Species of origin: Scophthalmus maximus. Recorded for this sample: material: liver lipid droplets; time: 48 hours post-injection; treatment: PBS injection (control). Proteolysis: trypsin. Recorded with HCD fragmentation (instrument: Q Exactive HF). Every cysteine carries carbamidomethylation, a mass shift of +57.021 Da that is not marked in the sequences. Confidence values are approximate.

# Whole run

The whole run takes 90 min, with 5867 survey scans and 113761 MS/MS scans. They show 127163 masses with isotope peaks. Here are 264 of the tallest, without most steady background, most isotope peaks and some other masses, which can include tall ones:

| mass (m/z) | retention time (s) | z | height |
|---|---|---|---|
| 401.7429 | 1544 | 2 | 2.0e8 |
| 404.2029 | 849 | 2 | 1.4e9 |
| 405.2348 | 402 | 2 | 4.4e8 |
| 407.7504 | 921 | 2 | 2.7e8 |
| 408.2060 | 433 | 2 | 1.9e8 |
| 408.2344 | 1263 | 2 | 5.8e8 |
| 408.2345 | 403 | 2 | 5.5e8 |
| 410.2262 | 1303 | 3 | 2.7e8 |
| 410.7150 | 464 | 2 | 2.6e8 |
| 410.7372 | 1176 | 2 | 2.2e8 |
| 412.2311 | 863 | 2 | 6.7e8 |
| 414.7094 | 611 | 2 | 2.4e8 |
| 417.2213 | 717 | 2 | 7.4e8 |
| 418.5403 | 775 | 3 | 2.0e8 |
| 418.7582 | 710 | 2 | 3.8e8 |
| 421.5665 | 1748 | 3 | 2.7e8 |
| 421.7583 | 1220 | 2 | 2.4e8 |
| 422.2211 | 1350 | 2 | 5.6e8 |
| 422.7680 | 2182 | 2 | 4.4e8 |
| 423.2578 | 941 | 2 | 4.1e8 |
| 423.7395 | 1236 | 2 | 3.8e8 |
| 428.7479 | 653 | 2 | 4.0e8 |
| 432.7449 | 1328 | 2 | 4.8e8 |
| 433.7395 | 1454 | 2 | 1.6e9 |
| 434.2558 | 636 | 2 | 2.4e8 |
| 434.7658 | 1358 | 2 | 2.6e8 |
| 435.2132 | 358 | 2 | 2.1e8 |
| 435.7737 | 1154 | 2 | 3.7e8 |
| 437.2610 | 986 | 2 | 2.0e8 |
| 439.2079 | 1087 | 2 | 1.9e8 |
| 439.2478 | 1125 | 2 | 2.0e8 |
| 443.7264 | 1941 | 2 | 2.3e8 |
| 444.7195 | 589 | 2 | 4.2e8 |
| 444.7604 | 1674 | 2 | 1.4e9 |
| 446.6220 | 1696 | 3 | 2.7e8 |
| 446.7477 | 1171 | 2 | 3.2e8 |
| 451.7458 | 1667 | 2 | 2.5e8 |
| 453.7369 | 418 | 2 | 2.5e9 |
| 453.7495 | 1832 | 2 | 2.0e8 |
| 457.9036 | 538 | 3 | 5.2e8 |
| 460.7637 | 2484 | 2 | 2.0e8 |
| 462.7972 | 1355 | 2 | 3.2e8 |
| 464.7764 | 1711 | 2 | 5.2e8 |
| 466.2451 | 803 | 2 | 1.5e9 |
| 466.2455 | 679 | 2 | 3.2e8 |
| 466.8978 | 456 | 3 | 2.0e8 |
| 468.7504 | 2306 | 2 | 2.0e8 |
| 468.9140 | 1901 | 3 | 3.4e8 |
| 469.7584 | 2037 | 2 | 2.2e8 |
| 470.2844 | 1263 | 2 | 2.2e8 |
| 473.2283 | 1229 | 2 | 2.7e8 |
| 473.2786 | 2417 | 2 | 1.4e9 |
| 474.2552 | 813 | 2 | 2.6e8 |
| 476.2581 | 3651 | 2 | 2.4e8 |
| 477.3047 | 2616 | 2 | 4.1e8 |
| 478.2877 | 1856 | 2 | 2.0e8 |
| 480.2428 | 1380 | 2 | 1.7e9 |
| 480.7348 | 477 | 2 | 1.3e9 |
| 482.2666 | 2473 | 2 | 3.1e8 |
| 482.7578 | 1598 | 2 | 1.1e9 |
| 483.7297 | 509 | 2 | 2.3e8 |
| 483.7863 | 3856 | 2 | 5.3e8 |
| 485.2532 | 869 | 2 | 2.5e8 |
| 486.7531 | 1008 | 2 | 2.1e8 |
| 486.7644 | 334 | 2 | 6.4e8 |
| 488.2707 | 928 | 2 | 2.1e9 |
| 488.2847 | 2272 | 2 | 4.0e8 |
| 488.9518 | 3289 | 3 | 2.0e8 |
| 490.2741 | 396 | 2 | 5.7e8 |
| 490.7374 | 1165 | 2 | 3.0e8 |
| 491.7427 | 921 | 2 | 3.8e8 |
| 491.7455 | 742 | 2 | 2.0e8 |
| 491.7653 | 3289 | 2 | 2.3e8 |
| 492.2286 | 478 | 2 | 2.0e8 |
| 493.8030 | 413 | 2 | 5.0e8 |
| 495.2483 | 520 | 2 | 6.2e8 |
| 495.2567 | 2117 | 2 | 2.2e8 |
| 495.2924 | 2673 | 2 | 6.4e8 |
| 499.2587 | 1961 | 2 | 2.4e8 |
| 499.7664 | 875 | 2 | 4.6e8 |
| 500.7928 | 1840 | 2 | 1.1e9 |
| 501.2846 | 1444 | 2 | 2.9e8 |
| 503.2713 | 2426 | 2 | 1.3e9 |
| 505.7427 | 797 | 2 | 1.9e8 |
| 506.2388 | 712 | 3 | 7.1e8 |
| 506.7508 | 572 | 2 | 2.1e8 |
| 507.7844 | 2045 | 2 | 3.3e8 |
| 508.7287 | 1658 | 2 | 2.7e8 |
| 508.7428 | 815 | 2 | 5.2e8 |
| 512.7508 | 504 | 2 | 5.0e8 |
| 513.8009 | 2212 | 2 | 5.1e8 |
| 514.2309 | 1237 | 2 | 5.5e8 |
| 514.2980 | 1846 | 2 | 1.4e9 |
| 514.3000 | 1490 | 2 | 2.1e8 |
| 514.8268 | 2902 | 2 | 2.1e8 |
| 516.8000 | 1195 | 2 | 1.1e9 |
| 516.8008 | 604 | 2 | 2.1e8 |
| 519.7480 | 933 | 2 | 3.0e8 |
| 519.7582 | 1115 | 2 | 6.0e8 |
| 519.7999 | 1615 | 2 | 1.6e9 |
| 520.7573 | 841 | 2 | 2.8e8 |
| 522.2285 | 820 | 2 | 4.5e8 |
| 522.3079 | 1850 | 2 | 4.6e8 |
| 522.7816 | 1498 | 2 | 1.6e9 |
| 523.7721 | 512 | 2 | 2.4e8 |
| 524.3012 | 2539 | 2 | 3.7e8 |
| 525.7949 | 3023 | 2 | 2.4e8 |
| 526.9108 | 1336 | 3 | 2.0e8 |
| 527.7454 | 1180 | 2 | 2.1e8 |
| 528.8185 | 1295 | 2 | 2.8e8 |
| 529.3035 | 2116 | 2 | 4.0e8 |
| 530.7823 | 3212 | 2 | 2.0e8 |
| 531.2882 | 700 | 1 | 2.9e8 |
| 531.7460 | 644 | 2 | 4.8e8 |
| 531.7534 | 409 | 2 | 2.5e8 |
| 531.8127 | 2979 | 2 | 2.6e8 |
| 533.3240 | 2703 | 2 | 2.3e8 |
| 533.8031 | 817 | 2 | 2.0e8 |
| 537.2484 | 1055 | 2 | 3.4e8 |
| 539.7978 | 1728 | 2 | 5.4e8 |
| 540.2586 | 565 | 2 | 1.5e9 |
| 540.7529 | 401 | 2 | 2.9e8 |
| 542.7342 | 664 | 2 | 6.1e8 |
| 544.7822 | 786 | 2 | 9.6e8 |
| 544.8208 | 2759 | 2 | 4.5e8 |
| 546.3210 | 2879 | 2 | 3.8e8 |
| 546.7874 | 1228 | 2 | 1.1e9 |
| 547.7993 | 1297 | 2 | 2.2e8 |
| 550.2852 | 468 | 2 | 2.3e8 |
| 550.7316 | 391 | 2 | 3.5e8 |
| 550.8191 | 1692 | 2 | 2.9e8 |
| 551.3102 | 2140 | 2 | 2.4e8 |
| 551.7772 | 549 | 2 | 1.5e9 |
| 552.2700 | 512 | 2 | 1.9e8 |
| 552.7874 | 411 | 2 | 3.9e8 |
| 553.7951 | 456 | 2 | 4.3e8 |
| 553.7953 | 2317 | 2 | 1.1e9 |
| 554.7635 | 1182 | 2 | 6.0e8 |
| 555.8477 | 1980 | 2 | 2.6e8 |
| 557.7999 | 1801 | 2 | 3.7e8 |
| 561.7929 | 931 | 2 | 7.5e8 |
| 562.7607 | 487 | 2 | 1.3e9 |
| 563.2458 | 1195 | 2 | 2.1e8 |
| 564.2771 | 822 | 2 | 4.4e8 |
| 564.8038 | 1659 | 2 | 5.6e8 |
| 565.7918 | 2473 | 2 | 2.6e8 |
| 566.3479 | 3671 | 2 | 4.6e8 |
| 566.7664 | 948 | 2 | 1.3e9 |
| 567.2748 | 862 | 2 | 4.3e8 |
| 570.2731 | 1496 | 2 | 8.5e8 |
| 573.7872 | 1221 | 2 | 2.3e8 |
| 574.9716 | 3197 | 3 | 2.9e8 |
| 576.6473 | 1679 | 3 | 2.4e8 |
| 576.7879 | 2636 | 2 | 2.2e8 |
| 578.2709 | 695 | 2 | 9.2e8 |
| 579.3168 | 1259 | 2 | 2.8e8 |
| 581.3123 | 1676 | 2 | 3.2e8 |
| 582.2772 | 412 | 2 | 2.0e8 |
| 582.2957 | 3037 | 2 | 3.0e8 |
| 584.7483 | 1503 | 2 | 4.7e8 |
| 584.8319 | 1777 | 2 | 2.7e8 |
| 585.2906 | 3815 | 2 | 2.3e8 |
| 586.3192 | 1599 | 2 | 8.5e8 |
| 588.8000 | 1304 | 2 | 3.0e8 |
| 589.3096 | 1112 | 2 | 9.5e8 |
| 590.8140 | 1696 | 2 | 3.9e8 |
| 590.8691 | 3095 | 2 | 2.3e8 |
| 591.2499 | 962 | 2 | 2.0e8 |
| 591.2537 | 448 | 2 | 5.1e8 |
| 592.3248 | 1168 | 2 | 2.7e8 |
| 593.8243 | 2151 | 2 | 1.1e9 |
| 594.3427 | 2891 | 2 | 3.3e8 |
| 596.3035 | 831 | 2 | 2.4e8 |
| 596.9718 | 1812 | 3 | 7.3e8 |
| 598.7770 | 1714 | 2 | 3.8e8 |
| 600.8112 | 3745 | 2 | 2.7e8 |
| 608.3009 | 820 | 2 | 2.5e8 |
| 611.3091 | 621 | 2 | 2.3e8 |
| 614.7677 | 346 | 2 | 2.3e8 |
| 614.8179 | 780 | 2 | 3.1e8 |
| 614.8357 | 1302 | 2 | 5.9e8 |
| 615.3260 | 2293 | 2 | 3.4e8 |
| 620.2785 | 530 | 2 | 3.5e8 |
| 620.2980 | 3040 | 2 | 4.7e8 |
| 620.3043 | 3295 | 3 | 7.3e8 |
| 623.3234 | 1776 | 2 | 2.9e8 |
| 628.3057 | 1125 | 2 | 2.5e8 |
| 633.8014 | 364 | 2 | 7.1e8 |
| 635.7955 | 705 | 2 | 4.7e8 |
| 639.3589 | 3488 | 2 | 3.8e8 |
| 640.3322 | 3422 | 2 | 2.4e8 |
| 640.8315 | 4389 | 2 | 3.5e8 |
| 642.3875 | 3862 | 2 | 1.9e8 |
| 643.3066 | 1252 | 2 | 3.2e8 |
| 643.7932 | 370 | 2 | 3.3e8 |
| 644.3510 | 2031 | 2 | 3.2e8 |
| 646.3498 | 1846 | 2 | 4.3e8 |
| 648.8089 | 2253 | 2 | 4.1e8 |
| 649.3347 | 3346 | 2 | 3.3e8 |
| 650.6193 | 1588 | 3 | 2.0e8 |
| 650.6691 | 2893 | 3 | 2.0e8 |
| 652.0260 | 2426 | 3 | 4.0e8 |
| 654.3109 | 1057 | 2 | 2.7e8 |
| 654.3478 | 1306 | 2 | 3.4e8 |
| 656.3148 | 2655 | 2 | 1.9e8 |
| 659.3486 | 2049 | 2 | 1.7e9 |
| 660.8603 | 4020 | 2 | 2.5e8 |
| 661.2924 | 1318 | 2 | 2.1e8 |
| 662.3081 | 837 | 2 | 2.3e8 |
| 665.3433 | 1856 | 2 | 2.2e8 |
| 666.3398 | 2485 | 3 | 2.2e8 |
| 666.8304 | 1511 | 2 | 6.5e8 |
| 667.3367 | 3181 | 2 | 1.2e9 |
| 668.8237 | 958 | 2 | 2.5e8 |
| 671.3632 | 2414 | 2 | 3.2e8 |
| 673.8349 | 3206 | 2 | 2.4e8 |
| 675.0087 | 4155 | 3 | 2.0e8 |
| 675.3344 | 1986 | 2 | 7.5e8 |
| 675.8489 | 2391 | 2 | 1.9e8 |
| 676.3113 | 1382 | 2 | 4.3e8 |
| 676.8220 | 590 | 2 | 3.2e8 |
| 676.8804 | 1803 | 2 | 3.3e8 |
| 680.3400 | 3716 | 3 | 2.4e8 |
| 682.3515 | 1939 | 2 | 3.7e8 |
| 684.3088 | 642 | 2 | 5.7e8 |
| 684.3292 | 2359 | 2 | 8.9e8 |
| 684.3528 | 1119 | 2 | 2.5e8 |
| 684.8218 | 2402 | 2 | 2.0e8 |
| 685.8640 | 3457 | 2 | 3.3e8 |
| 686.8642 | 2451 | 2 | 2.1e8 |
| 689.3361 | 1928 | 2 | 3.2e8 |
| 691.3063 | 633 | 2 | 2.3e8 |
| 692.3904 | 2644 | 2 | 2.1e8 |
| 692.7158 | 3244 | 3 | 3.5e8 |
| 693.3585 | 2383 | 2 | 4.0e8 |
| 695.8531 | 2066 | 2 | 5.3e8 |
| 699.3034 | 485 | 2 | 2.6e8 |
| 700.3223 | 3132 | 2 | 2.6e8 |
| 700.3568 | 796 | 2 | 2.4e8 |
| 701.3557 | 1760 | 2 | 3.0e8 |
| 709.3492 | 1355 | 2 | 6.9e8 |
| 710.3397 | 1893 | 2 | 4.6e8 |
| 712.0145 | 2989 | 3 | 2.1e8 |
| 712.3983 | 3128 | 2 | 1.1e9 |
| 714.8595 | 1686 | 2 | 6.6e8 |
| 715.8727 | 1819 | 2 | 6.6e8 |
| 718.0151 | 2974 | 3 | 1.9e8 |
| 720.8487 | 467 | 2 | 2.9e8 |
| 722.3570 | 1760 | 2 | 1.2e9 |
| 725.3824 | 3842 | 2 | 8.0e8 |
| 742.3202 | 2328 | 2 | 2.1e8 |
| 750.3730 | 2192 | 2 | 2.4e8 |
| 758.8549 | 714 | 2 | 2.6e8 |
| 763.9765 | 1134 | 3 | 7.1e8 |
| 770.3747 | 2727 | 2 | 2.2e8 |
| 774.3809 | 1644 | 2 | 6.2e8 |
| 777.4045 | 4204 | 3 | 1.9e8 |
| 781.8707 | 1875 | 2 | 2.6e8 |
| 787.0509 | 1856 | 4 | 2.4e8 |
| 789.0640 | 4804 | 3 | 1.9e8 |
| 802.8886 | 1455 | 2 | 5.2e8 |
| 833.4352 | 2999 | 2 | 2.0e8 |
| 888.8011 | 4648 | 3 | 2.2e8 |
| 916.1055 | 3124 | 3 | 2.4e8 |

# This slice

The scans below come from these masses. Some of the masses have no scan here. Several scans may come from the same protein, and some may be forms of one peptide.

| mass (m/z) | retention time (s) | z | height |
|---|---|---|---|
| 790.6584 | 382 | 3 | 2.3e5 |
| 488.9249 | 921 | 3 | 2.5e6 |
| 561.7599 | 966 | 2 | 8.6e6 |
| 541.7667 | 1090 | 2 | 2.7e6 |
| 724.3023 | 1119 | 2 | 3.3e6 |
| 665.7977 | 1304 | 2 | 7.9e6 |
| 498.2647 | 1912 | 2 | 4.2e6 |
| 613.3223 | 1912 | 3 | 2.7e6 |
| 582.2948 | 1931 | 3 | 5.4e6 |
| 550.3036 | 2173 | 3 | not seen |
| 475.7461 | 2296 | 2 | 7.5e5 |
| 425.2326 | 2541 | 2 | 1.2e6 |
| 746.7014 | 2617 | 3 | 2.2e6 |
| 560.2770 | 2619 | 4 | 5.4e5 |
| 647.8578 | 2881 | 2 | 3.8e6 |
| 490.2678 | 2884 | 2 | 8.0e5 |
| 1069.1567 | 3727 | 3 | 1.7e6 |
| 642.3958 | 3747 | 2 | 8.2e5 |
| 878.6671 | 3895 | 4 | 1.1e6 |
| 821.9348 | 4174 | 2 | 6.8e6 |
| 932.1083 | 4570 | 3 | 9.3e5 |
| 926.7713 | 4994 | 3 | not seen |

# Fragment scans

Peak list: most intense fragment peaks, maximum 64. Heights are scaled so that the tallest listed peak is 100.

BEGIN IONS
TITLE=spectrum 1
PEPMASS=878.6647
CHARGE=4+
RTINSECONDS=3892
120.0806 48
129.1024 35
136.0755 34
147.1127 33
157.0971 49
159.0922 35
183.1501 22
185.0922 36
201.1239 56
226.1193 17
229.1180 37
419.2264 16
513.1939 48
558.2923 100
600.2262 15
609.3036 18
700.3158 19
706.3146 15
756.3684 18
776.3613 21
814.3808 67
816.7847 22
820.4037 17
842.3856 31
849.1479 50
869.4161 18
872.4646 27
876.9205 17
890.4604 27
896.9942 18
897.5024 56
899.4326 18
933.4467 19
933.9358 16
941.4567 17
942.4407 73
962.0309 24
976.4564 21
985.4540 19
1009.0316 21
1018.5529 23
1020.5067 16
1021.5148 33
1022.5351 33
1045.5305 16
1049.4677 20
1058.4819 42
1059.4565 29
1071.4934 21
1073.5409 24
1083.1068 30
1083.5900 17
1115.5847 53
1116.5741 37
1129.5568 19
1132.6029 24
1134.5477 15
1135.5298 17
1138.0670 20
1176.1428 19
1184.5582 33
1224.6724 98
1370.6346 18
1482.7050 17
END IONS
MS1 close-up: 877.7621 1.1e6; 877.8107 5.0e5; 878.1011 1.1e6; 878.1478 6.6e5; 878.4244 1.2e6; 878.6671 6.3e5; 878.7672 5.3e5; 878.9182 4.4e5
Peak annotations: 147.1127 is y1 | 609.3036 is y5 | 756.3684 is y6 | 942.4407 is y7 | 1071.4934 is y8 | 1184.5582 is y9 | 876.9205 is b15++ | 1058.4819 is b18++ | 129.1024 is y1-H2O | 985.4540 is b9-H2O | 976.4564 is b17-NH3++ | 1049.4677 is b18-H2O++ | 120.0806 is Imm-F | 136.0755 is Imm-Y | 159.0922 is Imm-W
Peptide call: SHFTDKETGQEHELIESM(+15.99)PLLEWFANNYK at M+2 (prob. 90%)
From: Eukaryotic peptide chain release factor subunit 1 (F2P81_007600, A0A6A4T2N9)

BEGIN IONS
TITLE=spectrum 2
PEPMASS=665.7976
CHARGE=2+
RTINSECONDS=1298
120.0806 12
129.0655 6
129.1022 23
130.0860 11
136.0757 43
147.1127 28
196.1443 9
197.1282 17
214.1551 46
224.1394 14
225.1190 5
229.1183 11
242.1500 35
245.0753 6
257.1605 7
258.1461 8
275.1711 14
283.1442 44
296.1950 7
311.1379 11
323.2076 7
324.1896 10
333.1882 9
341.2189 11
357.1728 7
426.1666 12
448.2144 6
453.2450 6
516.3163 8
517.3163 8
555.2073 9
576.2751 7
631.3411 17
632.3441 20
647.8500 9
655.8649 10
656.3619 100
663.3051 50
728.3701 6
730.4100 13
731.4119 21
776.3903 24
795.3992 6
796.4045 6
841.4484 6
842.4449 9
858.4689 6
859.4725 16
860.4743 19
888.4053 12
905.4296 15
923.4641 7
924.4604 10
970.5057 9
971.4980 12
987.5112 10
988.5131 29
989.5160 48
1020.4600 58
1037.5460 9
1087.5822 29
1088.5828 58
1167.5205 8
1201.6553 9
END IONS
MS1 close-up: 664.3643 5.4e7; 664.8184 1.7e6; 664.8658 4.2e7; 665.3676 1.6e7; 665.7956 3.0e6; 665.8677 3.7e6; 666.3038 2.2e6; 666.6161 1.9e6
Peak annotations: 333.1882 is y3 | 448.2144 is y4 | 576.2751 is y5 | 663.3051 is y6 | 776.3903 is y7 | 905.4296 is y8 | 1020.4600 is y9 | 1167.5205 is y10 | 311.1379 is b2 | 426.1666 is b3 | 555.2073 is b4 | 888.4053 is y8-NH3 | 283.1442 is a2 | 120.0806 is Imm-F | 136.0757 is Imm-Y
Peptide call: YFDEISQDTGR (prob. 99%)
From: Eukaryotic peptide chain release factor subunit 1 (F2P81_007600, A0A6A4T2N9)
Probably co-isolated: QLVEQVDQIQK/2 at m/z 664.36, with 147.1127 is y1 | 242.1500 is b2 | 275.1711 is y2 | 341.2189 is b3 | 516.3163 is y4 | 631.3411 is y5 | 730.4100 is y6 | 858.4689 is y7 | 987.5112 is y8

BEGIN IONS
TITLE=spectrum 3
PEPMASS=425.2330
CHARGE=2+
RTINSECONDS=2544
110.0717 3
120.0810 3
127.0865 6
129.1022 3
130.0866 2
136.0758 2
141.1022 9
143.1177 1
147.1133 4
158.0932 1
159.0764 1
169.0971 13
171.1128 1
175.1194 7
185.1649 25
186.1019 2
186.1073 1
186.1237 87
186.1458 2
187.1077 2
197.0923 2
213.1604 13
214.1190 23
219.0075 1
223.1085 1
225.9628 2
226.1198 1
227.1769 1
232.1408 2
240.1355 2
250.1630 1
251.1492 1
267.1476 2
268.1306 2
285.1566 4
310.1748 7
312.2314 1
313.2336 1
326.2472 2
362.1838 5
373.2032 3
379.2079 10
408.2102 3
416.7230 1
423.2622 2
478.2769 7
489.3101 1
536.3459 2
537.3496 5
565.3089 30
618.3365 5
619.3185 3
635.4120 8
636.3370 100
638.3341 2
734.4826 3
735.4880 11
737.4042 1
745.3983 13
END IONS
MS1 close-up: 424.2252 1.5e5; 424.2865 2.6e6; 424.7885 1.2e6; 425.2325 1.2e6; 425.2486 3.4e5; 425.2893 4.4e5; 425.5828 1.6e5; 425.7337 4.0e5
Peak annotations: none
Peptide call: no peptide assigned

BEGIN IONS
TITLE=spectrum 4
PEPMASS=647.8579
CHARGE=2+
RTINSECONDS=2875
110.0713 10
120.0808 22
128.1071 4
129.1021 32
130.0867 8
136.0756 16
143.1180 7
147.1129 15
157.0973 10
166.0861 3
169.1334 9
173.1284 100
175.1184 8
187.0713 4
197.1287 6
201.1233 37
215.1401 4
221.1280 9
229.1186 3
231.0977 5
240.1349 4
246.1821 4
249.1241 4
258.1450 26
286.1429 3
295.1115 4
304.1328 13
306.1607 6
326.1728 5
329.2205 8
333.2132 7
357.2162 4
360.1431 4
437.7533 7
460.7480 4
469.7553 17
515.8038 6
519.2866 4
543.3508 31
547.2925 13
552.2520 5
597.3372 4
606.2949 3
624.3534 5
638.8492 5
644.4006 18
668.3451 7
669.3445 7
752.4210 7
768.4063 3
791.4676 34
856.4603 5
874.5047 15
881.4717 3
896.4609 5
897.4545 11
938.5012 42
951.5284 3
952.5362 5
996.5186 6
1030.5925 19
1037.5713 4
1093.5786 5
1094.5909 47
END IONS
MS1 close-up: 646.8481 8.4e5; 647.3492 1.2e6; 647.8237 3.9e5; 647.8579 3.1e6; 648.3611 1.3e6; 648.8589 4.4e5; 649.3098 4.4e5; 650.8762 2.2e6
Peak annotations: 147.1129 is y1 | 246.1821 is y2 | 333.2132 is y3 | 543.3508 is y5 | 644.4006 is y6 | 791.4676 is y7 | 938.5012 is y8 | 469.7553 is y8++ | 1037.5713 is y9 | 519.2866 is y9++ | 1094.5909 is y10 | 597.3372 is y11++ | 201.1233 is b2 | 258.1450 is b3 | 357.2162 is b4 | 129.1021 is y1-H2O | 130.0867 is y1-NH3 | 874.5047 is y8-CH4SO | 437.7533 is y8-CH4SO++ | 460.7480 is y8-H2O++ | 1030.5925 is y10-CH4SO | 240.1349 is b3-H2O | 173.1284 is a2 | 329.2205 is a4 | 638.8492 is precursor-H2O++ | 157.0973 is internal VG | 221.1280 is internal FT-CO | 249.1241 is internal FT | 295.1115 is internal M(+15.99)F | 304.1328 is internal GVM(+15.99) | 120.0808 is Imm-F
Peptide call: TVGVM(+15.99)FTPLSVK (prob. 99%)
From: Eukaryotic translation initiation factor 3 subunit F (EIF3F, A0A2U9BHX0)

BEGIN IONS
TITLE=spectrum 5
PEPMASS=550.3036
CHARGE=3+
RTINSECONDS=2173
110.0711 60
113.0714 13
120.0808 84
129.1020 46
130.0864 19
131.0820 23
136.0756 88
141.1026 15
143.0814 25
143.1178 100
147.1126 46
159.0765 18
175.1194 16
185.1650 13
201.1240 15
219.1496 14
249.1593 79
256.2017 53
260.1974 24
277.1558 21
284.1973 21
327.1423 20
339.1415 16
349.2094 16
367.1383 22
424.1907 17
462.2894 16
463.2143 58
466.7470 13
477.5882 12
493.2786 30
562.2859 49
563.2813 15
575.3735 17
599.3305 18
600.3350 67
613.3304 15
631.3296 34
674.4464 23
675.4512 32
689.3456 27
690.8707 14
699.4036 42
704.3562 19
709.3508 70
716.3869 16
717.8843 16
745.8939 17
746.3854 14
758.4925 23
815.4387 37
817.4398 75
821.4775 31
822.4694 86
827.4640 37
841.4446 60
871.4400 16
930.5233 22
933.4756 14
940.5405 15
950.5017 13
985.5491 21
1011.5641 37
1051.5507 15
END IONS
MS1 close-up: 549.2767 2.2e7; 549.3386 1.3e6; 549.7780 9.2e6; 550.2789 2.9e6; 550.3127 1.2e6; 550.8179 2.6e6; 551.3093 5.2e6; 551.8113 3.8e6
Peak annotations: 147.1126 is y1 | 463.2143 is y4 | 562.2859 is y5 | 709.3508 is y6 | 950.5017 is y8 | 600.3350 is b6 | 699.4036 is b7 | 827.4640 is b8 | 940.5405 is b9 | 129.1020 is y1-H2O | 130.0864 is y1-NH3 | 933.4756 is y8-NH3 | 466.7470 is y8-H2O++ | 141.1026 is b3-H2O++ | 120.0808 is Imm-F
Peptide call: KVAETAVQLFVSNDK (prob. 95%)
From: Eukaryotic peptide chain release factor subunit 1 (F2P81_007600, A0A6A4T2N9)
Probably co-isolated: LYM(+15.99)VLITTK/2 at m/z 549.32, with 277.1558 is b2 | 349.2094 is y3 | 424.1907 is b3 | 462.2894 is y4 | 575.3735 is y5 | 674.4464 is y6 | 821.4775 is y7

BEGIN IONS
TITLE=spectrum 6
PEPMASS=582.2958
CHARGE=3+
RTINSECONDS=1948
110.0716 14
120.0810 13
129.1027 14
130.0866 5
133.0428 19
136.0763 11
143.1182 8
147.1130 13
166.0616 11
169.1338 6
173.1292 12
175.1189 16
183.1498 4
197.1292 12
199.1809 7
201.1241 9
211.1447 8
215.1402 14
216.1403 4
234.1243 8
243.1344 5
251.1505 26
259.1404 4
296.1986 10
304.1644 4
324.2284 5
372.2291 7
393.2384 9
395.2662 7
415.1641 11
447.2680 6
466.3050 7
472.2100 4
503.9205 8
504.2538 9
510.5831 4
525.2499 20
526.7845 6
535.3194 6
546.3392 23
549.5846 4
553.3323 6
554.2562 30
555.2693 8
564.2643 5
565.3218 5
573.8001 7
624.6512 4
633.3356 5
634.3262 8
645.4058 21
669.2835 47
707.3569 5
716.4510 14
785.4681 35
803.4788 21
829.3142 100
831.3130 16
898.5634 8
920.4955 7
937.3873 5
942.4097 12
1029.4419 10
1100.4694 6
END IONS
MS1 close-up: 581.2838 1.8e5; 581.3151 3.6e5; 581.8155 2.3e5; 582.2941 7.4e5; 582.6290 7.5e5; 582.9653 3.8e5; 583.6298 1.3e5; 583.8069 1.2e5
Peak annotations: 175.1189 is y1 | 304.1644 is y2 | 554.2562 is y4 | 669.2835 is y5 | 829.3142 is y6 | 415.1641 is y6++ | 942.4097 is y7 | 1029.4419 is y8 | 1100.4694 is y9 | 251.1505 is b2 | 447.2680 is b4 | 546.3392 is b5 | 645.4058 is b6 | 716.4510 is b7 | 803.4788 is b8 | 785.4681 is b8-H2O | 393.2384 is b8-H2O++ | 898.5634 is b9-H2O | 169.1338 is internal PV-CO | 173.1292 is internal SI-CO | 197.1292 is internal PV | 201.1241 is internal SI | 296.1986 is internal PVV | 395.2662 is internal PVVV | 466.3050 is internal PVVVA | 553.3323 is internal PVVVAS | 110.0716 is Imm-H | 133.0428 is Imm-C(cam) | 136.0763 is Imm-Y
Peptide call: IHPVVVASICDSYER (prob. 99%)
From: Eukaryotic translation initiation factor 3 subunit F (EIF3F, A0A2U9BHX0)

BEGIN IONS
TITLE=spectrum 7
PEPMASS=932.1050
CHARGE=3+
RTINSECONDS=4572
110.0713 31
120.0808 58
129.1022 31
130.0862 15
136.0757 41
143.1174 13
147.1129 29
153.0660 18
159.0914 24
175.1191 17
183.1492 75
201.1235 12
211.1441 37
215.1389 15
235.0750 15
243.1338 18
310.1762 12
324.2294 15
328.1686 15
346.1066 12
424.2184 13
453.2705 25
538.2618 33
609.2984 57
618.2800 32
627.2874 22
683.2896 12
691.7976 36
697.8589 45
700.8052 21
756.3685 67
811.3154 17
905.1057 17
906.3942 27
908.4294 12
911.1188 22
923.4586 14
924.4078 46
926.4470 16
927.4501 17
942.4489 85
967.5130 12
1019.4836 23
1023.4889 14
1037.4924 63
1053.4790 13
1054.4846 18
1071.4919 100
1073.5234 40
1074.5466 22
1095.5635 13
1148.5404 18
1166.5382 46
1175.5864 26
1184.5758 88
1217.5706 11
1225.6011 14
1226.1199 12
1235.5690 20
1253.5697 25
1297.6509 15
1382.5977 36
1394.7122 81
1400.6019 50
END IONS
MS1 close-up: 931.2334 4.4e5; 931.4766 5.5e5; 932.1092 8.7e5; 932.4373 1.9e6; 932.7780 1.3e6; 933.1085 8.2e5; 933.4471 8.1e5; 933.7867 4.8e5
Peak annotations: 147.1129 is y1 | 310.1762 is y2 | 424.2184 is y3 | 538.2618 is y4 | 609.2984 is y5 | 756.3685 is y6 | 942.4489 is y7 | 1071.4919 is y8 | 1184.5758 is y9 | 1297.6509 is y10 | 1394.7122 is y11 | 697.8589 is y11++ | 811.3154 is b7 | 924.4078 is b8 | 1037.4924 is b9 | 1166.5382 is b10 | 1253.5697 is b11 | 627.2874 is b11++ | 1400.6019 is b12 | 700.8052 is b12++ | 129.1022 is y1-H2O | 130.0862 is y1-NH3 | 1053.4790 is y8-H2O | 927.4501 is y15-NH3++ | 906.3942 is b8-H2O | 1019.4836 is b9-H2O | 618.2800 is b11-H2O++ | 1382.5977 is b12-H2O | 691.7976 is b12-H2O++ | 183.1492 is internal PL-CO | 211.1441 is internal PL | 215.1389 is internal EL-CO | 235.0750 is internal SM(+15.99) | 243.1338 is internal EL | 324.2294 is internal PLL | 453.2705 is internal PLLE | 110.0713 is Imm-H | 120.0808 is Imm-F | 136.0757 is Imm-Y | 159.0914 is Imm-W | 1054.4846 is y8-H2O isotope
Peptide call: ETGQEHELIESM(+15.99)PLLEWFANNYK (prob. 99%)
From: Eukaryotic peptide chain release factor subunit 1 (F2P81_007600, A0A6A4T2N9)

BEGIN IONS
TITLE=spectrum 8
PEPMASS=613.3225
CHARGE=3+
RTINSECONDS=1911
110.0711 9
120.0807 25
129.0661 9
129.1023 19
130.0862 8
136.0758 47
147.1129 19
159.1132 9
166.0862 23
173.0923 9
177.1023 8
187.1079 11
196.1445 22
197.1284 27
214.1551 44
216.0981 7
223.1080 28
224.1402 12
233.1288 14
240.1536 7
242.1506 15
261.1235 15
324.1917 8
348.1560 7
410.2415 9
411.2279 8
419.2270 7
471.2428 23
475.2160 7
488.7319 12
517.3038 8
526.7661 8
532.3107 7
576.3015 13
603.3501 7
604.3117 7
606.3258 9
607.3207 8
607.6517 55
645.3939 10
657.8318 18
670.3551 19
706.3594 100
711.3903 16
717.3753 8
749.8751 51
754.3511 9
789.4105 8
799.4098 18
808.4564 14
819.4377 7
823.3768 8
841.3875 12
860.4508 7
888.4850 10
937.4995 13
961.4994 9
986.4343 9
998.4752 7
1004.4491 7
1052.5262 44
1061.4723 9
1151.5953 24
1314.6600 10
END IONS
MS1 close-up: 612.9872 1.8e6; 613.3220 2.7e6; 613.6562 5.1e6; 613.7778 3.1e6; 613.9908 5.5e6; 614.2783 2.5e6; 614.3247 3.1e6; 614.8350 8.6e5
Peak annotations: 147.1129 is y1 | 419.2270 is y4 | 532.3107 is y5 | 603.3501 is y6 | 789.4105 is y8 | 860.4508 is y9 | 961.4994 is y10 | 606.3258 is y12++ | 711.3903 is y14++ | 129.1023 is y1-H2O | 130.0862 is y1-NH3 | 187.1079 is y2-NH3 | 173.0923 is a2 | 110.0711 is Imm-H
Peptide call: EATNPIHLTADAALQSGK at M+1 (prob. 85%)
From: Eukaryotic translation initiation factor 3 subunit F (EIF3F, A0A2U9BHX0)

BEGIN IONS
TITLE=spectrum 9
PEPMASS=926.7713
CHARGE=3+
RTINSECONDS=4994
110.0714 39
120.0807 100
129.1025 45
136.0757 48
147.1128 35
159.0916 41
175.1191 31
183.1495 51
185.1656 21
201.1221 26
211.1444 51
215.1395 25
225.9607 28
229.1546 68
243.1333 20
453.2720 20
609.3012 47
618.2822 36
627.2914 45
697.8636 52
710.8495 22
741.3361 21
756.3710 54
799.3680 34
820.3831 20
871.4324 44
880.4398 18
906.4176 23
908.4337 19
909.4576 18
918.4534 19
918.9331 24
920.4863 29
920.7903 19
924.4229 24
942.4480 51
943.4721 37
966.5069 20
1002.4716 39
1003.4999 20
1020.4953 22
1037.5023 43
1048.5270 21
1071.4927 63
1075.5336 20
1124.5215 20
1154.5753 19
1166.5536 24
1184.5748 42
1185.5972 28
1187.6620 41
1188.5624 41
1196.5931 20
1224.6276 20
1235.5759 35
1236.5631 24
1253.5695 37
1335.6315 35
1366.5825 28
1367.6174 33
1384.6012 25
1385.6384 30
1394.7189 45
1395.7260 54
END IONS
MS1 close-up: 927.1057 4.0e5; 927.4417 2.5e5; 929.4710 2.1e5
Relative to scan 7, this peptide measures about 16.00 Da lighter. Shared peaks include that scan's y1, y5, y6, y7, y8, y9, y11 and y11++. Shifted by that mass: that scan's b12 to 1384.6012.
Peak annotations: 147.1128 is y1 | 609.3012 is y5 | 756.3710 is y6 | 942.4480 is y7 | 1071.4927 is y8 | 1184.5748 is y9 | 1394.7189 is y11 | 697.8636 is y11++ | 871.4324 is y14++ | 924.4229 is b8 | 1037.5023 is b9 | 1166.5536 is b10 | 1253.5695 is b11 | 627.2914 is b11++ | 1384.6012 is b12 | 741.3361 is b13++ | 918.9331 is b16++ | 129.1025 is y1-H2O | 1235.5759 is b11-H2O | 618.2822 is b11-H2O++ | 1366.5825 is b12-H2O | 183.1495 is internal PL-CO | 211.1444 is internal PL | 215.1395 is internal EL-CO | 243.1333 is internal EL | 453.2720 is internal PLLE | 110.0714 is Imm-H | 120.0807 is Imm-F | 136.0757 is Imm-Y | 159.0916 is Imm-W | 1395.7260 is y11 isotope
Peptide call: ETGQEHELIESMPLLEWFANNYK (prob. 99%)
From: Eukaryotic peptide chain release factor subunit 1 (F2P81_007600, A0A6A4T2N9)

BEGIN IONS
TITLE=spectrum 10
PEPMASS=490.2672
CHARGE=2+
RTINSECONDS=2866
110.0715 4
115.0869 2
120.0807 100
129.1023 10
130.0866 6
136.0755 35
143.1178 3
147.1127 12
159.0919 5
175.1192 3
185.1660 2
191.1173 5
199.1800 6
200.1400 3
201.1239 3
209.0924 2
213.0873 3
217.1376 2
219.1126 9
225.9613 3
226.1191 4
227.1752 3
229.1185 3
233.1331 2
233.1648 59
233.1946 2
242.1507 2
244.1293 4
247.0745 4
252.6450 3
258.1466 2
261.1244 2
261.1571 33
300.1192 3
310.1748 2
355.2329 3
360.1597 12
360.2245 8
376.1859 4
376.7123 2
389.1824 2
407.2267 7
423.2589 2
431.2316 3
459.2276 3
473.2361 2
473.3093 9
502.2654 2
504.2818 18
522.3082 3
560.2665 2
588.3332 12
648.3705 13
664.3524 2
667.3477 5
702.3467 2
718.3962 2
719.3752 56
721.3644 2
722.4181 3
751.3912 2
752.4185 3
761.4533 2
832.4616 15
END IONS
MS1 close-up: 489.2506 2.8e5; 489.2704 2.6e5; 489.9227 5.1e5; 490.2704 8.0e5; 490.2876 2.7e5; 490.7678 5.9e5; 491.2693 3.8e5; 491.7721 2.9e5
Peak annotations: 147.1127 is y1 | 360.2245 is y3 | 473.3093 is y4 | 588.3332 is y5 | 832.4616 is y7 | 261.1571 is b2 | 719.3752 is b6 | 129.1023 is y1-H2O | 130.0866 is y1-NH3 | 244.1293 is y2-NH3 | 702.3467 is y6-NH3 | 233.1648 is a2 | 201.1239 is internal DL-CO | 229.1185 is internal DL | 247.0745 is internal MD | 360.1597 is internal LMD | 459.2276 is internal MDLV | 120.0807 is Imm-F
Peptide call: FLMDLVNK (prob. 99%)
From: Eukaryotic translation initiation factor 3 subunit F (EIF3F, A0A2U9BHX0)

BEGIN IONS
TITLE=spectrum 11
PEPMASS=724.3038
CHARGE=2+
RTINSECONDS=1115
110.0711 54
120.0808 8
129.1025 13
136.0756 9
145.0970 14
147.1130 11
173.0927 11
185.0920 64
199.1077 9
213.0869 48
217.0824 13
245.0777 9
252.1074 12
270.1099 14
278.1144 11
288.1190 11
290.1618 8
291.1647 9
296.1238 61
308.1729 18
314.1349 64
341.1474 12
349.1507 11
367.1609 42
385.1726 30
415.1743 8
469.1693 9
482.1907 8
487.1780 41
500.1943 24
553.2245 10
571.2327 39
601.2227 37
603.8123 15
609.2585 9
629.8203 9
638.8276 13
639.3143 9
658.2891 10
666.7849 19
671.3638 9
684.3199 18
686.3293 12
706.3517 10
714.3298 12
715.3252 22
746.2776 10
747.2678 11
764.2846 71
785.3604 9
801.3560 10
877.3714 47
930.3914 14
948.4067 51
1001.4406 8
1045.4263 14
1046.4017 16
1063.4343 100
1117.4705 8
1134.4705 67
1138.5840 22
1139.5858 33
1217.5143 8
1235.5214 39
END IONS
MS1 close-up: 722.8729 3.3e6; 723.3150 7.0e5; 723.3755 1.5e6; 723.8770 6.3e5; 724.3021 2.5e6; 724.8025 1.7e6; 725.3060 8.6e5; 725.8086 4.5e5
Peak annotations: 487.1780 is y4 | 601.2227 is y5 | 764.2846 is y6 | 877.3714 is y7 | 948.4067 is y8 | 1063.4343 is y9 | 1134.4705 is y10 | 1235.5214 is y11 | 666.7849 is y12++ | 213.0869 is b2 | 314.1349 is b3 | 385.1726 is b4 | 500.1943 is b5 | 571.2327 is b6 | 684.3199 is b7 | 245.0777 is y2-H2O | 469.1693 is y4-H2O | 746.2776 is y6-H2O | 930.3914 is y8-H2O | 1045.4263 is y9-H2O | 1046.4017 is y9-NH3 | 1217.5143 is y11-H2O | 609.2585 is y11-H2O++ | 296.1238 is b3-H2O | 367.1609 is b4-H2O | 482.1907 is b5-H2O | 553.2245 is b6-H2O | 185.0920 is a2 | 145.0970 is internal TA-CO | 173.0927 is internal TA | 199.1077 is internal PT | 217.0824 is internal SE | 252.1074 is internal NH | 270.1099 is internal TAD-H2O | 278.1144 is internal YN | 288.1190 is internal TAD | 415.1743 is internal YNH | 110.0711 is Imm-H | 136.0756 is Imm-Y
Peptide call: DPTADALYNHSED (prob. 99%)
From: Uncharacterized protein (F2P81_025895, A0A6A4RS50)

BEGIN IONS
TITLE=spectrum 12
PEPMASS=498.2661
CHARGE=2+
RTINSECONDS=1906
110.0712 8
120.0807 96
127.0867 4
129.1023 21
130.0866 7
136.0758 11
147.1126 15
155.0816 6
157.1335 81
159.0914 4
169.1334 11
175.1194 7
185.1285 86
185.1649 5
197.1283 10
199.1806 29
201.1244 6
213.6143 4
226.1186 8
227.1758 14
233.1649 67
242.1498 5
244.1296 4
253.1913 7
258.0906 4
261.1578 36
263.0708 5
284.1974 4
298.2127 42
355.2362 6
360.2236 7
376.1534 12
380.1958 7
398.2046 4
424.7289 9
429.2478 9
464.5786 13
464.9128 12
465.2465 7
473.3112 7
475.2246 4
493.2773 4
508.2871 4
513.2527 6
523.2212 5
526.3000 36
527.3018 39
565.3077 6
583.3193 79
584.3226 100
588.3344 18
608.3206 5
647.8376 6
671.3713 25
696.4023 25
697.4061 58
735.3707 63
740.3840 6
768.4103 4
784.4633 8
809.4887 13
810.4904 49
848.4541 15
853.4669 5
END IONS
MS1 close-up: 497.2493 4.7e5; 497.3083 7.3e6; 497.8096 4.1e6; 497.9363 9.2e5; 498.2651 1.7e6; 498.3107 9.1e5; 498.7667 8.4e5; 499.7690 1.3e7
Against scan 10, this peptide measures about 16.00 Da heavier. Shared peaks include scan 10's b2, y1, y3, y4 and y5. Moved by the same mass: scan 10's b6 to 735.3707, y7 to 848.4541.
Peak annotations: 147.1126 is y1 | 360.2236 is y3 | 473.3112 is y4 | 588.3344 is y5 | 848.4541 is y7 | 424.7289 is y7++ | 261.1578 is b2 | 523.2212 is b4 | 735.3707 is b6 | 129.1023 is y1-H2O | 130.0866 is y1-NH3 | 244.1296 is y2-NH3 | 671.3713 is y6-CH4SO | 233.1649 is a2 | 380.1958 is a3 | 376.1534 is internal LM(+15.99)D | 475.2246 is internal M(+15.99)DLV | 120.0807 is Imm-F
Peptide call: FLM(+15.99)DLVNK (prob. 99%)
From: Eukaryotic translation initiation factor 3 subunit F (EIF3F, A0A2U9BHX0)
Probably co-isolated: AILLGPPGAGK/2 at m/z 497.31, with 185.1285 is b2 | 298.2127 is b3 | 429.2478 is y5 | 526.3000 is y6 | 583.3193 is y7 | 696.4023 is y8 | 809.4887 is y9

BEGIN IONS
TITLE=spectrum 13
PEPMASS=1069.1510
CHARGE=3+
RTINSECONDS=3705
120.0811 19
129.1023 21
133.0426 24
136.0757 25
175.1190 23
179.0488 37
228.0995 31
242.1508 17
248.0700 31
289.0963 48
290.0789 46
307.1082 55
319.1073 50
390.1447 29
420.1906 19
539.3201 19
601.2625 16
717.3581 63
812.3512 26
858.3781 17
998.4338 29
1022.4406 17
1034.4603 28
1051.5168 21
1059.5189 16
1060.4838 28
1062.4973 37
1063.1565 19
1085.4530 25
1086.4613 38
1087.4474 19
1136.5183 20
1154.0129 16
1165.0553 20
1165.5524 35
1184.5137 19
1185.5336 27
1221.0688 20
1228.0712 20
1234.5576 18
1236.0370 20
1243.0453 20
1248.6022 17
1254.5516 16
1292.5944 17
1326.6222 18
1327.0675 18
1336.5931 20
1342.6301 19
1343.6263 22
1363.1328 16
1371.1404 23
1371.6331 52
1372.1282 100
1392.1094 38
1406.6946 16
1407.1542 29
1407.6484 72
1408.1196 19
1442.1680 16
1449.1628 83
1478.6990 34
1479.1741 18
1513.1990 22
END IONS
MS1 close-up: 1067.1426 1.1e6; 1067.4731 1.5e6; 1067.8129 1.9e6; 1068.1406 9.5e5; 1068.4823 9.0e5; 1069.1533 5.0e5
Peak annotations: none
Peptide call: not identified

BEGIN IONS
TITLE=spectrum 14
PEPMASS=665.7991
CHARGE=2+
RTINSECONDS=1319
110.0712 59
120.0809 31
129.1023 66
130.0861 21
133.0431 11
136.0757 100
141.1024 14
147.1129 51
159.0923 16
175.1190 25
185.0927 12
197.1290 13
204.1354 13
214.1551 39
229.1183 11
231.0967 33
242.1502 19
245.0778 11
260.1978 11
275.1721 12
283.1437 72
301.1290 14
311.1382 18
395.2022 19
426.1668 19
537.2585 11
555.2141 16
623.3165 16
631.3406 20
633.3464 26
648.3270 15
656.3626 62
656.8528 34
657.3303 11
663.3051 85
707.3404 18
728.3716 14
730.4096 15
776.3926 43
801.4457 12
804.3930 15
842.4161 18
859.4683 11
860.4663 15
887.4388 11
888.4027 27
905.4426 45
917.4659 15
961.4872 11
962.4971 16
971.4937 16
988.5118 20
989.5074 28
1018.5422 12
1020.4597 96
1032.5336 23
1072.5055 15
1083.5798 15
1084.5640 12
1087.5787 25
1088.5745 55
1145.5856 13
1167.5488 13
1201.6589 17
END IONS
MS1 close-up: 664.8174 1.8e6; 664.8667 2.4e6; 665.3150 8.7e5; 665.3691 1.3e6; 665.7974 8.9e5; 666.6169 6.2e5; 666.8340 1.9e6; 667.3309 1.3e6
The same precursor as scan 2 and at about the same time. Shared peaks include scan 2's b2, b3, b4, y6, y7, y8 and y9.
Peak annotations: 175.1190 is y1 | 663.3051 is y6 | 776.3926 is y7 | 905.4426 is y8 | 1020.4597 is y9 | 1167.5488 is y10 | 311.1382 is b2 | 426.1668 is b3 | 555.2141 is b4 | 887.4388 is y8-H2O | 888.4027 is y8-NH3 | 283.1437 is a2 | 120.0809 is Imm-F | 136.0757 is Imm-Y
Peptide call: YFDEISQDTGR (prob. 99%)
From: Eukaryotic peptide chain release factor subunit 1 (F2P81_007600, A0A6A4T2N9)

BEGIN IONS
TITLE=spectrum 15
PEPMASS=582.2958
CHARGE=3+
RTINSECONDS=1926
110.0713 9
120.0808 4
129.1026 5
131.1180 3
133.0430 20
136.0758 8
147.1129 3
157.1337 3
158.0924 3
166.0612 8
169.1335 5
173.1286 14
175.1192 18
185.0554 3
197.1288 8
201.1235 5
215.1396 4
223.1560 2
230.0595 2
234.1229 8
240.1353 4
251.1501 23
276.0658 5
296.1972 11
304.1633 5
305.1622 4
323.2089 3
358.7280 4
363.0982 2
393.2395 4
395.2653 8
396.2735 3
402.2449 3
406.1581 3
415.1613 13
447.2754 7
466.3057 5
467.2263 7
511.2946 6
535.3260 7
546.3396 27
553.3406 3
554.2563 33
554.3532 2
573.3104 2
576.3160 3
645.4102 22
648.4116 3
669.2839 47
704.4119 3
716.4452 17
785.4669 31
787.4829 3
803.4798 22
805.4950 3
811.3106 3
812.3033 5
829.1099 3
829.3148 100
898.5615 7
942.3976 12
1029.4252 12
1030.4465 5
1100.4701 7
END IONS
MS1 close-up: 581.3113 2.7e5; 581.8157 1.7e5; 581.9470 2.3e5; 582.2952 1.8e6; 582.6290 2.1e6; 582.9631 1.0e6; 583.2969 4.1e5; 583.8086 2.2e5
The same precursor as scan 6 and at about the same time. The peaks in common include scan 6's y2, y4, y5, y6, y6++, y7, y8 and y9.
Peak annotations: 175.1192 is y1 | 304.1633 is y2 | 467.2263 is y3 | 554.2563 is y4 | 669.2839 is y5 | 829.3148 is y6 | 415.1613 is y6++ | 942.3976 is y7 | 1029.4252 is y8 | 1100.4701 is y9 | 251.1501 is b2 | 447.2754 is b4 | 546.3396 is b5 | 645.4102 is b6 | 323.2089 is b6++ | 716.4452 is b7 | 358.7280 is b7++ | 803.4798 is b8 | 402.2449 is b8++ | 158.0924 is y1-NH3 | 811.3106 is y6-H2O | 406.1581 is y6-H2O++ | 785.4669 is b8-H2O | 393.2395 is b8-H2O++ | 898.5615 is b9-H2O | 223.1560 is a2 | 169.1335 is internal PV-CO | 173.1286 is internal SI-CO | 197.1288 is internal PV | 201.1235 is internal SI | 276.0658 is internal CD | 296.1972 is internal PVV | 363.0982 is internal CDS | 395.2653 is internal PVVV | 466.3057 is internal PVVVA | 110.0713 is Imm-H | 133.0430 is Imm-C(cam) | 136.0758 is Imm-Y
Peptide call: IHPVVVASICDSYER (prob. 99%)
From: Eukaryotic translation initiation factor 3 subunit F (EIF3F, A0A2U9BHX0)

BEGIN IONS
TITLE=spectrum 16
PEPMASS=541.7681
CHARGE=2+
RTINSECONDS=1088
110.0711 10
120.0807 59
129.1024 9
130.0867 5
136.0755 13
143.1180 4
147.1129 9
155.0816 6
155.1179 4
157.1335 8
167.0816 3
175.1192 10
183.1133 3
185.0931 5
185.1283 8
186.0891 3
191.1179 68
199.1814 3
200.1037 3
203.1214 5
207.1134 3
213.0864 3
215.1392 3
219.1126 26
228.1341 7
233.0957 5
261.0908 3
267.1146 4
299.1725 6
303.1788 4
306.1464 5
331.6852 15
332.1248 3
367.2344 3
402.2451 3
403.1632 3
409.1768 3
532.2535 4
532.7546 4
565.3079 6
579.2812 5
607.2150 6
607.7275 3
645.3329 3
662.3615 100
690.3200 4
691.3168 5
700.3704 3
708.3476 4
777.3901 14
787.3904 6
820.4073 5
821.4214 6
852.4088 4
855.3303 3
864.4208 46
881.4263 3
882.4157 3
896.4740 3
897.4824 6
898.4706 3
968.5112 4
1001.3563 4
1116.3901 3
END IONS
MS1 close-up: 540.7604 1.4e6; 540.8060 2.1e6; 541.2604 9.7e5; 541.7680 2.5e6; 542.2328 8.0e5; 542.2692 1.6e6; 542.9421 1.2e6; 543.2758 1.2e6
Peak annotations: 175.1192 is y1 | 303.1788 is y2 | 402.2451 is y3 | 565.3079 is y4 | 662.3615 is y5 | 331.6852 is y5++ | 777.3901 is y6 | 864.4208 is y7 | 219.1126 is b2 | 306.1464 is b3 | 645.3329 is y5-NH3 | 403.1632 is b4-H2O | 191.1179 is a2 | 185.0931 is internal DP-CO | 213.0864 is internal DP | 228.1341 is internal VQ | 120.0807 is Imm-F | 136.0755 is Imm-Y
Peptide call: AFSDPYVQR (prob. 99%)
From: Heat shock 70kDa protein 1a (hspa4b, A0A2U9C710)

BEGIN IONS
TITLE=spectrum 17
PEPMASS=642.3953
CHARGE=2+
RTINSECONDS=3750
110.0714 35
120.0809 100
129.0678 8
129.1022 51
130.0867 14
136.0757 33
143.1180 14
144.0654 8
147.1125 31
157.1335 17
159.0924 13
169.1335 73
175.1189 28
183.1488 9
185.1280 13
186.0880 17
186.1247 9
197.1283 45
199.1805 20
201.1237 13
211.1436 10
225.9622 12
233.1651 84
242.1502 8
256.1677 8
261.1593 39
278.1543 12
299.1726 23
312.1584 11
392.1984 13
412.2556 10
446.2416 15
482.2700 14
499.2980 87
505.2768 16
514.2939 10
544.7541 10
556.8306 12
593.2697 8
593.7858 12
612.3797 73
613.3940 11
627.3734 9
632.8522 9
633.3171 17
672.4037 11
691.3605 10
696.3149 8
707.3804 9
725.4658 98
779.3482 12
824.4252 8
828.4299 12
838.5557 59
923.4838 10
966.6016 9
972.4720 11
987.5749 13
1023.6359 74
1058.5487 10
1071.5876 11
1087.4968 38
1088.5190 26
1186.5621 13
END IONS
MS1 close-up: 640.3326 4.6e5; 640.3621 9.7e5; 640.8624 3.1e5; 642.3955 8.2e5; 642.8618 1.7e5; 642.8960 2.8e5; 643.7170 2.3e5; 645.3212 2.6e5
Peak annotations: 175.1189 is y1 | 499.2980 is y4 | 612.3797 is y5 | 725.4658 is y6 | 838.5557 is y7 | 966.6016 is y8 | 1023.6359 is y9 | 261.1593 is b2 | 446.2416 is b4 | 672.4037 is b6 | 482.2700 is y4-NH3 | 233.1651 is a2 | 169.1335 is internal PV-CO | 183.1488 is internal IP-CO | 186.0880 is internal GQ | 197.1283 is internal PV | 211.1436 is internal IP | 242.1502 is internal QL | 299.1726 is internal LGQ | 412.2556 is internal LGQL | 120.0809 is Imm-F
Peptide call: FLGQLIIPVQR (prob. 99%)
From: HECT-type E3 ubiquitin transferase (SMAX5B_003929, A0A2U9AV93)

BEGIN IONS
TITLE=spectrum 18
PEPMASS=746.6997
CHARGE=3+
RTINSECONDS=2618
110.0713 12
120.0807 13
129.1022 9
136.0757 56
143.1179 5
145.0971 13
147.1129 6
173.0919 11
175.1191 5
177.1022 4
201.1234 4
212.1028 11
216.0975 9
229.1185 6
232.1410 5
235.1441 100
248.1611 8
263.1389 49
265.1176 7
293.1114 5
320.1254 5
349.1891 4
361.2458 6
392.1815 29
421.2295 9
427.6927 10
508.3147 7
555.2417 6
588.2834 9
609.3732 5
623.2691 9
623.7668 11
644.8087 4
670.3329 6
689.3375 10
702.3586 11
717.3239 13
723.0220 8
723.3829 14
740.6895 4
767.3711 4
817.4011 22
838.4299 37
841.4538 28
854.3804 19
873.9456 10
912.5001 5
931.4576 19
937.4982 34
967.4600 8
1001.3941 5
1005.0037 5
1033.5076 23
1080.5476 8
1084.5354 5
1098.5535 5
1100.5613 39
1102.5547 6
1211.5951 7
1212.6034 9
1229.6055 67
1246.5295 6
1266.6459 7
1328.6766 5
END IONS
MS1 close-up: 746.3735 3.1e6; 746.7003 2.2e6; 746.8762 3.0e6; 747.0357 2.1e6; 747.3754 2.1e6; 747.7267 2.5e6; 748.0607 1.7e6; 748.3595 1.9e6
Peak annotations: 175.1191 is y1 | 588.2834 is y4 | 717.3239 is y5 | 854.3804 is y6 | 427.6927 is y6++ | 967.4600 is y7 | 1080.5476 is y8 | 1266.6459 is y10 | 702.3586 is y11++ | 817.4011 is y13++ | 873.9456 is y14++ | 931.4576 is y15++ | 1005.0037 is y16++ | 670.3329 is y16+++ | 1033.5076 is y17++ | 689.3375 is y17+++ | 723.0220 is y18+++ | 173.0919 is b2 | 212.1028 is b3-H2O | 145.0971 is a2 | 740.6895 is precursor-H2O+++ | 320.1254 is internal GFD | 110.0713 is Imm-H | 120.0807 is Imm-F | 136.0757 is Imm-Y
Peptide call: ATGFDITEHSVLIHEYYSR (prob. 99%)
From: Eukaryotic translation initiation factor 3 subunit F (EIF3F, A0A2U9BHX0)

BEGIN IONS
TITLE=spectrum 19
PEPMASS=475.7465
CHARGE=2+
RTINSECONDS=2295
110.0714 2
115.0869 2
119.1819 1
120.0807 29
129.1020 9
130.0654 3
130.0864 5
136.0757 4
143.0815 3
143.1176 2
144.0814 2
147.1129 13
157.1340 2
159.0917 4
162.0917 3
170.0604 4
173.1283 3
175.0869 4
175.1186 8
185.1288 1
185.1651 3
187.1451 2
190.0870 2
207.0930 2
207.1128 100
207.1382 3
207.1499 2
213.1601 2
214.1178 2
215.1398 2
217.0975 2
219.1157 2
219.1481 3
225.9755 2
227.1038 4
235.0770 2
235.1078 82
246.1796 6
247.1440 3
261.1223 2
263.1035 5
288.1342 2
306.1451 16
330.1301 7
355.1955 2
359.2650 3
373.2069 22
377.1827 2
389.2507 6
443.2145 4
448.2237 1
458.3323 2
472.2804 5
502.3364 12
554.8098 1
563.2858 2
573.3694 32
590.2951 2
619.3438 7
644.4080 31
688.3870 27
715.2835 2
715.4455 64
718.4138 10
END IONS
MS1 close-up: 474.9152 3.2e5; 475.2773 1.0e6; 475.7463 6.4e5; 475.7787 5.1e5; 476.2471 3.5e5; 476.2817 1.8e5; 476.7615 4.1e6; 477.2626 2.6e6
Peak annotations: 147.1129 is y1 | 246.1796 is y2 | 359.2650 is y3 | 458.3323 is y4 | 573.3694 is y5 | 688.3870 is y6 | 263.1035 is b2 | 129.1020 is y1-H2O | 130.0864 is y1-NH3 | 235.1078 is a2 | 330.1301 is internal DDV | 443.2145 is internal DDVL | 120.0807 is Imm-F
Peptide call: DFDDVLVK (prob. 99%)
From: Heat shock 70kDa protein 1a (hspa4b, A0A2U9C710)

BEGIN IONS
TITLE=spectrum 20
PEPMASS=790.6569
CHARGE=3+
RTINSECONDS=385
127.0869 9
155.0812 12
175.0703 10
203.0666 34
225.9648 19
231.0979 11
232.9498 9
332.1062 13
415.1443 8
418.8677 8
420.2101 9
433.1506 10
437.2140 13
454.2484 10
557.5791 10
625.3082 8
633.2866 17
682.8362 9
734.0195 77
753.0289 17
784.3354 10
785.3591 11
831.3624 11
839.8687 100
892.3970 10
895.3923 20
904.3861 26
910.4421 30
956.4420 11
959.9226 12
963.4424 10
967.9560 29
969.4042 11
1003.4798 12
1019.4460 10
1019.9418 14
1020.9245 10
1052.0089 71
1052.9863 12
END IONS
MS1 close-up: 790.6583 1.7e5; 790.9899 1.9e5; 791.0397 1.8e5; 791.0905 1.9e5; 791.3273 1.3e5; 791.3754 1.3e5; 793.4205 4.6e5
Peak annotations: 420.2101 is y4 | 892.3970 is y8 | 963.4424 is y9 | 839.8687 is y15++ | 904.3861 is y16++ | 1019.4460 is y18++ | 203.0666 is b2 | 332.1062 is b3 | 433.1506 is b4 | 831.3624 is y15-NH3++ | 895.3923 is y16-H2O++ | 415.1443 is b4-H2O | 175.0703 is a2 | 784.3354 is precursor-H2O+++ | 1019.9418 is y18++ isotope
Peptide call: SDETEEPMETEQANDKDGESK at M+1 (prob. 90%)
From: Heat shock 70kDa protein 1a (hspa4b, A0A2U9C710)

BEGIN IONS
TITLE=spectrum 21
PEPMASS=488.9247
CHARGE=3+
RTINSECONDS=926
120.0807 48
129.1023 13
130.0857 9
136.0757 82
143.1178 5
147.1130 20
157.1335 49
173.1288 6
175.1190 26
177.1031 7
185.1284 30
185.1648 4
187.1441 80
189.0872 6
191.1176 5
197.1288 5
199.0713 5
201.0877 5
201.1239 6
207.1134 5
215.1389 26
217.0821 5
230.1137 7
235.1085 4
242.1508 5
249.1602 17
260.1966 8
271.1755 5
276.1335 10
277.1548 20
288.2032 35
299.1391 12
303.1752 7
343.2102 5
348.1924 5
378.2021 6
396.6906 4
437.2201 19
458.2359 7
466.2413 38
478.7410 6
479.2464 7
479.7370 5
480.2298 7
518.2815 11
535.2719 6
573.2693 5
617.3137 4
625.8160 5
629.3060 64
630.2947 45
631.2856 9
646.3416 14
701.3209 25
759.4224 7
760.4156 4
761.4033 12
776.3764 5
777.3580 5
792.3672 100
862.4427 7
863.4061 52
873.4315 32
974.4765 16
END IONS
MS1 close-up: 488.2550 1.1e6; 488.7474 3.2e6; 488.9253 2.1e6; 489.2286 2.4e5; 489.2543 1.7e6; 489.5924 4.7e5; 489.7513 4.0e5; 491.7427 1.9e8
Peak annotations: 147.1130 is y1 | 776.3764 is y6 | 873.4315 is y7 | 437.2201 is y7++ | 974.4765 is y8 | 625.8160 is y10++ | 215.1389 is b2 | 378.2021 is b3 | 129.1023 is y1-H2O | 130.0857 is y1-NH3 | 478.7410 is y8-H2O++ | 197.1288 is b2-H2O | 187.1441 is a2 | 136.0757 is Imm-Y
Peptide call: TLYLTPEQEKDK (prob. 99%)
From: Eukaryotic peptide chain release factor subunit 1 (F2P81_007600, A0A6A4T2N9)
Probably co-isolated: LAYYYQR/2 at m/z 488.75, with 175.1190 is y1 | 185.1284 is b2 | 303.1752 is y2 | 348.1924 is b3 | 466.2413 is y3 | 629.3060 is y4 | 792.3672 is y5 | 863.4061 is y6

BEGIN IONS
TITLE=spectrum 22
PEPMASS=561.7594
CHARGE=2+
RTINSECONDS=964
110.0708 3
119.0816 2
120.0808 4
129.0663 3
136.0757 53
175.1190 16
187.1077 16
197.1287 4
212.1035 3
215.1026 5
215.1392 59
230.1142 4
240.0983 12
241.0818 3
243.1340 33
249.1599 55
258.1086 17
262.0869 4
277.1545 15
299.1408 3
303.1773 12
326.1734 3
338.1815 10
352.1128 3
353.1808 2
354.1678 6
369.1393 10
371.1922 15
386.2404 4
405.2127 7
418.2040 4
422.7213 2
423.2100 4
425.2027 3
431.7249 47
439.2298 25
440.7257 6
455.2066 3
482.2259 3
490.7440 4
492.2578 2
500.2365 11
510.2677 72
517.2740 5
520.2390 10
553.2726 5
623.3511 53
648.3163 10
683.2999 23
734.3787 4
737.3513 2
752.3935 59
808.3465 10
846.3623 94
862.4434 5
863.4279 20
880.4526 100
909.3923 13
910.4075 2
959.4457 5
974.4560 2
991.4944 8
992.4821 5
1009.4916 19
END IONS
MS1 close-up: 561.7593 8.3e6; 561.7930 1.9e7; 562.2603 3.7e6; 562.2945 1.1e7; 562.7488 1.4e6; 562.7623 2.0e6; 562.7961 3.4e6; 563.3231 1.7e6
Peak annotations: 175.1190 is y1 | 405.2127 is y3 | 520.2390 is y4 | 683.2999 is y5 | 846.3623 is y6 | 959.4457 is y7 | 277.1545 is b2 | 249.1599 is a2 | 136.0757 is Imm-Y
Peptide call: YIYYDTER (prob. 90%)
From: Eukaryotic translation initiation factor 3 subunit F (EIF3F, A0A2U9BHX0)
Probably co-isolated: LEQEIATYR/2 at m/z 561.79, with 243.1340 is b2 | 338.1815 is y2 | 371.1922 is b3 | 439.2298 is y3 | 500.2365 is b4 | 510.2677 is y4 | 623.3511 is y5 | 752.3935 is y6 | 880.4526 is y7 | 1009.4916 is y8

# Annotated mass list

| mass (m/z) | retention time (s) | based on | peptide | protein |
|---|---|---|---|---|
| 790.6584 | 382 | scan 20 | SDETEEPMETEQANDKDGESK at M+1 | hspa4b |
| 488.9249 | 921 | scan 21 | TLYLTPEQEKDK | Eukaryotic peptide chain release factor subunit 1 (A0A6A4T2N9) |
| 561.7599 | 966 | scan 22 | YIYYDTER | EIF3F |
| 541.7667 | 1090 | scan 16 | AFSDPYVQR | hspa4b |
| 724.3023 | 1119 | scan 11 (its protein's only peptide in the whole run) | DPTADALYNHSED | Uncharacterized protein (A0A6A4RS50) (rests on one peptide) |
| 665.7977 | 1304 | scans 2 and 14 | YFDEISQDTGR | Eukaryotic peptide chain release factor subunit 1 (A0A6A4T2N9) |
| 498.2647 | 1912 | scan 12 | FLM(+15.99)DLVNK | EIF3F |
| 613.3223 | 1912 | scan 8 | EATNPIHLTADAALQSGK at M+1 | EIF3F |
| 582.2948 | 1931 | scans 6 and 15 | IHPVVVASICDSYER | EIF3F |
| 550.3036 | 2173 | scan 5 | KVAETAVQLFVSNDK | Eukaryotic peptide chain release factor subunit 1 (A0A6A4T2N9) |
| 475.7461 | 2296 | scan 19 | DFDDVLVK | hspa4b |
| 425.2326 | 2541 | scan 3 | unknown | - |
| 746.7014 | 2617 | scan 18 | ATGFDITEHSVLIHEYYSR | EIF3F |
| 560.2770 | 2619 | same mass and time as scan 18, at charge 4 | ATGFDITEHSVLIHEYYSR | EIF3F |
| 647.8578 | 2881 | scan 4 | TVGVM(+15.99)FTPLSVK | EIF3F |
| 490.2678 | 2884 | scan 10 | FLMDLVNK | EIF3F |
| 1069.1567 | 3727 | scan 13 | unknown | - |
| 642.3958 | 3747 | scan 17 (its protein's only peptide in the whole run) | FLGQLIIPVQR | HECT-type E3 ubiquitin transferase (A0A2U9AV93) (rests on one peptide) |
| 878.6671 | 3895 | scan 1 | SHFTDKETGQEHELIESM(+15.99)PLLEWFANNYK at M+2 | Eukaryotic peptide chain release factor subunit 1 (A0A6A4T2N9) |
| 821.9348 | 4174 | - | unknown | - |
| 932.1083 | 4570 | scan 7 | ETGQEHELIESM(+15.99)PLLEWFANNYK | Eukaryotic peptide chain release factor subunit 1 (A0A6A4T2N9) |
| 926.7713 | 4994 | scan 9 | ETGQEHELIESMPLLEWFANNYK | Eukaryotic peptide chain release factor subunit 1 (A0A6A4T2N9) |

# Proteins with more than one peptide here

- Scans 1, 2, 5, 7, 9, 14 and 21: 5 peptides of Eukaryotic peptide chain release factor subunit 1 (F2P81_007600, A0A6A4T2N9). These scans cover residues 239-253, 325-335 and 384-424 of its 478 residues.
- Scans 4, 6, 8, 10, 12, 15, 18 and 22: 6 peptides of Eukaryotic translation initiation factor 3 subunit F (EIF3F, A0A2U9BHX0). These scans cover residues 10-24, 90-126, 143-162 and 223-230 of its 273 residues.
- Scans 16, 19 and 20: 3 peptides of Heat shock 70kDa protein 1a (hspa4b, A0A2U9C710). These scans cover residues 74-82, 235-242 and 503-523 of its 845 residues.